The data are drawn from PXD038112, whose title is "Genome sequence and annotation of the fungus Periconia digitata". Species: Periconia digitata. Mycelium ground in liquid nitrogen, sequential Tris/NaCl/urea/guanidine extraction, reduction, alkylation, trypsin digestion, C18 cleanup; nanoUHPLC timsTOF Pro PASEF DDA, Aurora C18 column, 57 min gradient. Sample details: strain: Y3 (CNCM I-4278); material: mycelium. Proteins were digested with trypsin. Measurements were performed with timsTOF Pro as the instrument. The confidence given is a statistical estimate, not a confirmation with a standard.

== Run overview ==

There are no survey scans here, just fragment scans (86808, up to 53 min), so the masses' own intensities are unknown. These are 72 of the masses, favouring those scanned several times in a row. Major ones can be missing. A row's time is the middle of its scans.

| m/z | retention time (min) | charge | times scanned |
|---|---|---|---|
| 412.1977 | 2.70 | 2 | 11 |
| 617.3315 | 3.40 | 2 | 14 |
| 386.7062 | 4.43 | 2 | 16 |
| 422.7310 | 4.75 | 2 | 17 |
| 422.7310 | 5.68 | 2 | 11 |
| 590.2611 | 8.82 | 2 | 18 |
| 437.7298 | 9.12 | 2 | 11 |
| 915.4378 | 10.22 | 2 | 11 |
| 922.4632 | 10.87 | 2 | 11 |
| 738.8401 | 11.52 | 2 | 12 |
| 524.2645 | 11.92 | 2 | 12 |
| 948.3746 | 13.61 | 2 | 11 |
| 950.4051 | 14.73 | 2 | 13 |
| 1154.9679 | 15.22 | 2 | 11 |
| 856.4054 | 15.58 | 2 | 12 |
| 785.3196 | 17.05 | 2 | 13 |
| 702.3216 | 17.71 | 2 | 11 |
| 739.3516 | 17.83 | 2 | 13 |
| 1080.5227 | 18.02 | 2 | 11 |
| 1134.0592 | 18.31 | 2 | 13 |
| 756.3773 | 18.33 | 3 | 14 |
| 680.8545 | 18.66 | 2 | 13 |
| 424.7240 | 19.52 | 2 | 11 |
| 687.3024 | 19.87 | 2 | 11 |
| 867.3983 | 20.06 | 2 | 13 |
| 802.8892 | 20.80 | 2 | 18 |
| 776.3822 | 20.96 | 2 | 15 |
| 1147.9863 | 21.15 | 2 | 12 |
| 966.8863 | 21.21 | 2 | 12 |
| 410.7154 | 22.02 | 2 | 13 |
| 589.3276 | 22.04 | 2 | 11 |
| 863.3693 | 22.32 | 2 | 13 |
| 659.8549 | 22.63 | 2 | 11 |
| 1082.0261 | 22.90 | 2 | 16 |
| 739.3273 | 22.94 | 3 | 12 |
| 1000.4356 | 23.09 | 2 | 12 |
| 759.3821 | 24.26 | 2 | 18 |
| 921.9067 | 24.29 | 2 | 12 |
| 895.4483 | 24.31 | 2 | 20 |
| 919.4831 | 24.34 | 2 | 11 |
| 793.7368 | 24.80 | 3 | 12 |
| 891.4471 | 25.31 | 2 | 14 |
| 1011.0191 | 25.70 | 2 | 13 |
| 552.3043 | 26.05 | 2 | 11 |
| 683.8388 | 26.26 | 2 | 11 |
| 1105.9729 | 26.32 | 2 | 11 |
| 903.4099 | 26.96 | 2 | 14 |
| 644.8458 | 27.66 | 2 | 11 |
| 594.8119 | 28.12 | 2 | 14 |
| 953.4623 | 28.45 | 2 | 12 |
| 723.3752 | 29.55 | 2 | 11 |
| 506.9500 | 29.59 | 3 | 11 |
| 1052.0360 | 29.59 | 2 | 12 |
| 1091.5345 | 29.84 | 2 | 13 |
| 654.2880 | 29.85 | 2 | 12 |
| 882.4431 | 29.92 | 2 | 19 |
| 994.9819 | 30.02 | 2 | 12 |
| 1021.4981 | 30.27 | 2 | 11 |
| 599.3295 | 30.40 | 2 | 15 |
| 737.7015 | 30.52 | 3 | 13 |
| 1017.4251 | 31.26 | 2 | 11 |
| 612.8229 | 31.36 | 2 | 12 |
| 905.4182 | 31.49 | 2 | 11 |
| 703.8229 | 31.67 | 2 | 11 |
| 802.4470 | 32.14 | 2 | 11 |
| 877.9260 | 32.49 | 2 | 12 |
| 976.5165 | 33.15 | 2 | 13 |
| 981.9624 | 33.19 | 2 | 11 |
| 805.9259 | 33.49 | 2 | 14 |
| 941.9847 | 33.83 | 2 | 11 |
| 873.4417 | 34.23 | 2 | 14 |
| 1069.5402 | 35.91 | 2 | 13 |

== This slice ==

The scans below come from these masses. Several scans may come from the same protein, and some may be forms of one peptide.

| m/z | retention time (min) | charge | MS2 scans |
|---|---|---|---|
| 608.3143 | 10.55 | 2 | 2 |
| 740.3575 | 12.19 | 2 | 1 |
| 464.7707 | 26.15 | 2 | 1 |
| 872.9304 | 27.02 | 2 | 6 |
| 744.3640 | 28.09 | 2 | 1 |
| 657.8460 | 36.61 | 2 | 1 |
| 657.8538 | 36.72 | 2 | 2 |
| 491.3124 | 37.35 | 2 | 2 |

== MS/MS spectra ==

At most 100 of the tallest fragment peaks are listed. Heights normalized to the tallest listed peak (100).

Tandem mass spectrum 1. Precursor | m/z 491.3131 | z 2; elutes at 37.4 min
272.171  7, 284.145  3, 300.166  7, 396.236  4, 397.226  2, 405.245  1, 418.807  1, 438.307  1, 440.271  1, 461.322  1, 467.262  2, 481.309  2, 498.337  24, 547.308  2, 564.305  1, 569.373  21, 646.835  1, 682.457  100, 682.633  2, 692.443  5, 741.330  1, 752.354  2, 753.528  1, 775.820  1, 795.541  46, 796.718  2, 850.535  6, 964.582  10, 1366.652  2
Candidates, best first:
* WLLAPIIR [very high]
Source protein: Saccharopine dehydrogenase NADP binding domain-containing protein (PDIGIT_LOCUS7804, A0A9W4UGS8)
Labelled peaks: a2 (272.171), b2 (300.166), y4-NH3 (481.309), y4 (498.337), y5 (569.373), y6 (682.457), y7 (795.541)

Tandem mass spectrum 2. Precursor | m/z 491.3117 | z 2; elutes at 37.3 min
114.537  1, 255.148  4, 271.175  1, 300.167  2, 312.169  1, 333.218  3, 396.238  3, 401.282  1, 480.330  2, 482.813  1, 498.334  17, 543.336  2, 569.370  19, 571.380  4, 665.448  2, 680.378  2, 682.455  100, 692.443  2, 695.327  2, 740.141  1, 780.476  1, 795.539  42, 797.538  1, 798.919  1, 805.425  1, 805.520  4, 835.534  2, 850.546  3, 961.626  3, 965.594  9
The same precursor as scan 1 and at about the same time. Shared peaks include that scan's b2, y4, y5, y6 and y7.
Candidates, best first:
* WLLAPIIR [very high]
Source protein: Saccharopine dehydrogenase NADP binding domain-containing protein (PDIGIT_LOCUS7804, A0A9W4UGS8)
Labelled peaks: y2-NH3 (271.175), b2 (300.167), y6-NH3 2+ (333.218), y3 (401.282), y4 (498.334), y5 (569.370), y6 (682.455), y7 (795.539)

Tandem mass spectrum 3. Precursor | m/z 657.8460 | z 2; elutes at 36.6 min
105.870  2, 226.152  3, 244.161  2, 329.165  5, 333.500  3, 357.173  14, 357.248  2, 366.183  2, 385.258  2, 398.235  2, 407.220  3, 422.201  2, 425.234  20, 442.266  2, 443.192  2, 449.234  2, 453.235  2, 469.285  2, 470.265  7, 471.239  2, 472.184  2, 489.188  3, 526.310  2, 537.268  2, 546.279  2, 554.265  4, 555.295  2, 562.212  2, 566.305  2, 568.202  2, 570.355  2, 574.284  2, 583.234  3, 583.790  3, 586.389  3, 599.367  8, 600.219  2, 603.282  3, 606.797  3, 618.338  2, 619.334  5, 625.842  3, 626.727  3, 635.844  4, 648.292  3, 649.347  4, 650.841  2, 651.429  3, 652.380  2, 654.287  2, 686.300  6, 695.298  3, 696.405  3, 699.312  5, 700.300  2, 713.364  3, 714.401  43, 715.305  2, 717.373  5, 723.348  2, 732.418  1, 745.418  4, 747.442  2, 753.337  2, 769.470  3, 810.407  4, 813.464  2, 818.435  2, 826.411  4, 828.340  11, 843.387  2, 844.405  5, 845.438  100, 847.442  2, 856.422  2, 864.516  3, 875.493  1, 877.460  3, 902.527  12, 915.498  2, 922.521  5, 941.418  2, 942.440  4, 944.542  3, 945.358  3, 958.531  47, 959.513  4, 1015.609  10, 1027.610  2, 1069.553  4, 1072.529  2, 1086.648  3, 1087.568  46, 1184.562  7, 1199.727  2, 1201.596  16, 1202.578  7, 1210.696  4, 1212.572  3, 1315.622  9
Candidates, best first:
* LNELMDELLPK [very high]
Source protein: Sensitive to high expression protein 9, mitochondrial (PDIGIT_LOCUS2134, A0A9W4XEN9)
Labelled peaks: y2-H2O (226.152), y2 (244.161), b3 (357.173), y3 (357.248), a4 (442.266), b4-NH3 (453.235), b4 (470.265), DELL internal (471.239), y5 (599.367), precursor-NH3 2+ (649.347), y6-H2O (696.405), b6-NH3 (699.312), y6 (714.401), b7-NH3 (828.340), y7 (845.438), b8-NH3 (941.418), y8 (958.531), y9-H2O (1069.553), y9 (1087.568), y10-NH3 (1184.562), y10 (1201.596)

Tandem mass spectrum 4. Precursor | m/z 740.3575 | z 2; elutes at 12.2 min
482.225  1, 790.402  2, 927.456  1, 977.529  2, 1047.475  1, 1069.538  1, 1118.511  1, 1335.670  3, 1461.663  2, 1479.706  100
Candidates, best first:
* (pyro)-QALDAAHSQAAASQK [high]
Source protein: Sensitive to high expression protein 9, mitochondrial (PDIGIT_LOCUS2134, A0A9W4XEN9)
Labelled peaks: b5 (482.225), y8 (790.402), y9 (927.456), b11 (1047.475), y11 (1069.538), b12 (1118.511), precursor (1479.706)

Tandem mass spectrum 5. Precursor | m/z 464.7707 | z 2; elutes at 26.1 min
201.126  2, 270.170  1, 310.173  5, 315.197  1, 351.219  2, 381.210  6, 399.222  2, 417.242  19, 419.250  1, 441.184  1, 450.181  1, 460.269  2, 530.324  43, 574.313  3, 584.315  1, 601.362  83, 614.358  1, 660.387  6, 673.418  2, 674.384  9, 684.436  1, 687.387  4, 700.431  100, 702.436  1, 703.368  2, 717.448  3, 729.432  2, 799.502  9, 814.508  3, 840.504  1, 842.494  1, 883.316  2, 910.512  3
Candidates, best first:
* EVVALLER [very high]
Source protein: Sensitive to high expression protein 9, mitochondrial (PDIGIT_LOCUS2134, A0A9W4XEN9)
Labelled peaks: b3-H2O (310.173), b4-H2O (381.210), b4 (399.222), y3 (417.242), y4 (530.324), y5 (601.362), y6 (700.431), y7 (799.502)

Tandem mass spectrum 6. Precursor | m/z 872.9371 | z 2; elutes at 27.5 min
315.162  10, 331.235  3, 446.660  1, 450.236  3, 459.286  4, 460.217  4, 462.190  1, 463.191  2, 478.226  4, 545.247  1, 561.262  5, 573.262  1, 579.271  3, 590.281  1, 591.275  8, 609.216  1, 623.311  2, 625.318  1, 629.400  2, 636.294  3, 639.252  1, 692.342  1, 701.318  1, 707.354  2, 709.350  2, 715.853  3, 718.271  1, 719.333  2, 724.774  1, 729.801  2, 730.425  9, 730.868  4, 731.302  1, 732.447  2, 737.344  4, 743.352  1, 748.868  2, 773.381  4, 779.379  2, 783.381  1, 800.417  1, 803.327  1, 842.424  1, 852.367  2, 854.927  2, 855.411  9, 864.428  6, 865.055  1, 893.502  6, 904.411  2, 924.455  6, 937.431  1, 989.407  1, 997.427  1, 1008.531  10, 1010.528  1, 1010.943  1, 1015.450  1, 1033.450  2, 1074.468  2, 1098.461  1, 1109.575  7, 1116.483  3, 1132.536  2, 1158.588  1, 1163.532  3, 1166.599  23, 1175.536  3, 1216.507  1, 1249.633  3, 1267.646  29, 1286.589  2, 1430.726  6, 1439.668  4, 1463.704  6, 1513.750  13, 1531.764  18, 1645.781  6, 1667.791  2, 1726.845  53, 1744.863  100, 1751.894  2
Candidates, best first:
* VNTYTGTDYTGIQALK [very high]
Source protein: Sensitive to high expression protein 9, mitochondrial (PDIGIT_LOCUS2134, A0A9W4XEN9)
Labelled peaks: b3 (315.162), y3 (331.235), y4 (459.286), b4-H2O (460.217), b4 (478.226), b5-H2O (561.262), b5 (579.271), y12-H2O 2+ (625.318), y6 (629.400), b6 (636.294), y13-NH3 2+ (707.354), a7 (709.350), y13 2+ (715.853), b7-H2O (719.333), b7 (737.344), b8 (852.367), precursor-NH3 2+ (864.428), y8 (893.502), b9-H2O (997.427), y9 (1008.531), b9 (1015.450), b10-H2O (1098.461), y10 (1109.575), b10 (1116.483), y11 (1166.599), y12-H2O (1249.633), y12 (1267.646), b12 (1286.589), y13 (1430.726), y14-H2O (1513.750), y14 (1531.764), y15 (1645.781), precursor (1744.863)

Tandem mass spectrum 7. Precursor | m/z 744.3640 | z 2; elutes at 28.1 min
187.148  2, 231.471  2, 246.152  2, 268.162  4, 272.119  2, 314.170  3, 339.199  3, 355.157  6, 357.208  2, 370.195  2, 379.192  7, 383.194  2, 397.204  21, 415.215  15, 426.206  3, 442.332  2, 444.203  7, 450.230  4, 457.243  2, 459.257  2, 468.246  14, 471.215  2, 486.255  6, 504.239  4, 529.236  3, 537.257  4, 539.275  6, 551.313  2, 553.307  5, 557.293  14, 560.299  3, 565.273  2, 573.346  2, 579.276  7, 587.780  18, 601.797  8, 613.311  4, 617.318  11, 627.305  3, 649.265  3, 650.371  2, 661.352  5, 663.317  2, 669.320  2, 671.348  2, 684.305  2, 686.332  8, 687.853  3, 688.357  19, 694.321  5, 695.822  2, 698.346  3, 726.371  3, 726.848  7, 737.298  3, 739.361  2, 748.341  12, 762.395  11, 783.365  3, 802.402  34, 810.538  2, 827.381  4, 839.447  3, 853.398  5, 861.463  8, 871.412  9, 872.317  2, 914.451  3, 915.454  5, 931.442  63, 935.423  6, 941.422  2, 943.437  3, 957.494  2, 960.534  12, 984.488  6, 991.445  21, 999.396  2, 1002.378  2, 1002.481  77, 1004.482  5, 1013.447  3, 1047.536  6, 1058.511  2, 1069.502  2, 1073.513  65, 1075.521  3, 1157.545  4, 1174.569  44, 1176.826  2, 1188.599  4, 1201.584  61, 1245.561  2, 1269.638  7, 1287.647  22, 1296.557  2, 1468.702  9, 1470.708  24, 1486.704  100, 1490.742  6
Candidates, best first:
* EAITAAENALEEAR [very high]
Source protein: Sensitive to high expression protein 9, mitochondrial (PDIGIT_LOCUS2134, A0A9W4XEN9)
Labelled peaks: y2 (246.152), b3 (314.170), b4-H2O (397.204), b4 (415.215), b5-H2O (468.246), b5 (486.255), y4 (504.239), y10 2+ (537.257), b6-H2O (539.275), b6 (557.293), y11-NH3 2+ (579.276), y11 2+ (587.780), y5 (617.318), b7 (686.332), y6 (688.357), y7 (802.402), b9-H2O (853.398), b9 (871.412), y8 (931.442), b10 (984.488), y9 (1002.481), y10 (1073.513), y11-NH3 (1157.545), y11 (1174.569), y12-H2O (1269.638), y12 (1287.647)

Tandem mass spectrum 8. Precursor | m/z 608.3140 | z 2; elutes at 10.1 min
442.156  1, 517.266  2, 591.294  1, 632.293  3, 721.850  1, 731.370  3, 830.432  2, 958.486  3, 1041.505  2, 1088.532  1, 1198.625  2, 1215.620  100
Candidates, best first:
* KEQVVDNIDR [high]
Source protein: Sensitive to high expression protein 9, mitochondrial (PDIGIT_LOCUS2134, A0A9W4XEN9)
Labelled peaks: y4 (517.266), y5 (632.293), y6 (731.370), y7 (830.432), y8 (958.486), b9 (1041.505), precursor (1215.620)

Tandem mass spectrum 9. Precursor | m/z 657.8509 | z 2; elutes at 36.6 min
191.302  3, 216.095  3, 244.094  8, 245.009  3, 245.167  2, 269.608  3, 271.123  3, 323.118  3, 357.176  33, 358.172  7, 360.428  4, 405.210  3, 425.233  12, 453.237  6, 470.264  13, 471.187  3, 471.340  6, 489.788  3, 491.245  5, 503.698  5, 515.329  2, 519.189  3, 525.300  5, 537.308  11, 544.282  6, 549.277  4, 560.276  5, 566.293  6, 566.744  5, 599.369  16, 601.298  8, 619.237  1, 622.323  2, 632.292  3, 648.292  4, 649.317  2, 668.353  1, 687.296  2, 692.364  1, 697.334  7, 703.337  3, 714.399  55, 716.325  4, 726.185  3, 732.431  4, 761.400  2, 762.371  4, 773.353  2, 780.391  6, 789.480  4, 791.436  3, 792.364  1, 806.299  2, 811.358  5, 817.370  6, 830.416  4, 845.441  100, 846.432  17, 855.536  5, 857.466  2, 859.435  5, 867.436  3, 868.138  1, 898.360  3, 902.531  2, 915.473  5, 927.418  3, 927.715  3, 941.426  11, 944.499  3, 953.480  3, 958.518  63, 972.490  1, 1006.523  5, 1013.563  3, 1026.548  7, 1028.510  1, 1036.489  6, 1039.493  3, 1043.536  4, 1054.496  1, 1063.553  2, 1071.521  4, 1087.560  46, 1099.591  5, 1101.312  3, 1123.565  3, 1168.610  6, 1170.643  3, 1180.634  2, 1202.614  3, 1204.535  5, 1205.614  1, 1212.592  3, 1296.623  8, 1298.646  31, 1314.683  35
The same precursor as scan 3 and at about the same time. Shared peaks include scan 3's b3, b4, y5, y6, y7, y8 and y9.
Candidates, best first:
* LNELMDELLPK [very high]
Source protein: Sensitive to high expression protein 9, mitochondrial (PDIGIT_LOCUS2134, A0A9W4XEN9)
Labelled peaks: b3 (357.176), b4-NH3 (453.237), b4 (470.264), y9 2+ (544.282), y5 (599.369), b5 (601.298), y6 (714.399), b6 (716.325), y7 (845.441), b8-NH3 (941.426), y8 (958.518), a9 (1043.536), b9-NH3 (1054.496), b9 (1071.521), y9 (1087.560), b10 (1168.610), precursor (1314.683)

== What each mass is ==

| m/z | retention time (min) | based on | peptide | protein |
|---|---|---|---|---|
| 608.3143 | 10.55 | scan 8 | KEQVVDNIDR | Sensitive to high expression protein 9, mitochondrial (A0A9W4XEN9) |
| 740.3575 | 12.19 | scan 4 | (pyro)-QALDAAHSQAAASQK | Sensitive to high expression protein 9, mitochondrial (A0A9W4XEN9) |
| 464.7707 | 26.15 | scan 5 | EVVALLER | Sensitive to high expression protein 9, mitochondrial (A0A9W4XEN9) |
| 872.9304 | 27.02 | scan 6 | VNTYTGTDYTGIQALK | Sensitive to high expression protein 9, mitochondrial (A0A9W4XEN9) |
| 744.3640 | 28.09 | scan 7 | EAITAAENALEEAR | Sensitive to high expression protein 9, mitochondrial (A0A9W4XEN9) |
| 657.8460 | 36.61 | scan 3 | LNELMDELLPK | Sensitive to high expression protein 9, mitochondrial (A0A9W4XEN9) |
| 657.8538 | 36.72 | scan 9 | LNELMDELLPK | Sensitive to high expression protein 9, mitochondrial (A0A9W4XEN9) |
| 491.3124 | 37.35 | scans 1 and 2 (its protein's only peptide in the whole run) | WLLAPIIR | Saccharopine dehydrogenase NADP binding domain-containing protein (A0A9W4UGS8) (rests on one peptide) |

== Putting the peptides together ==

- Scans 3, 4, 5, 6, 7, 8 and 9: 6 peptides of Sensitive to high expression protein 9, mitochondrial (PDIGIT_LOCUS2134, A0A9W4XEN9). These scans cover residues 135-144, 165-175, 183-198, 220-242 and 273-286 of its 521 residues.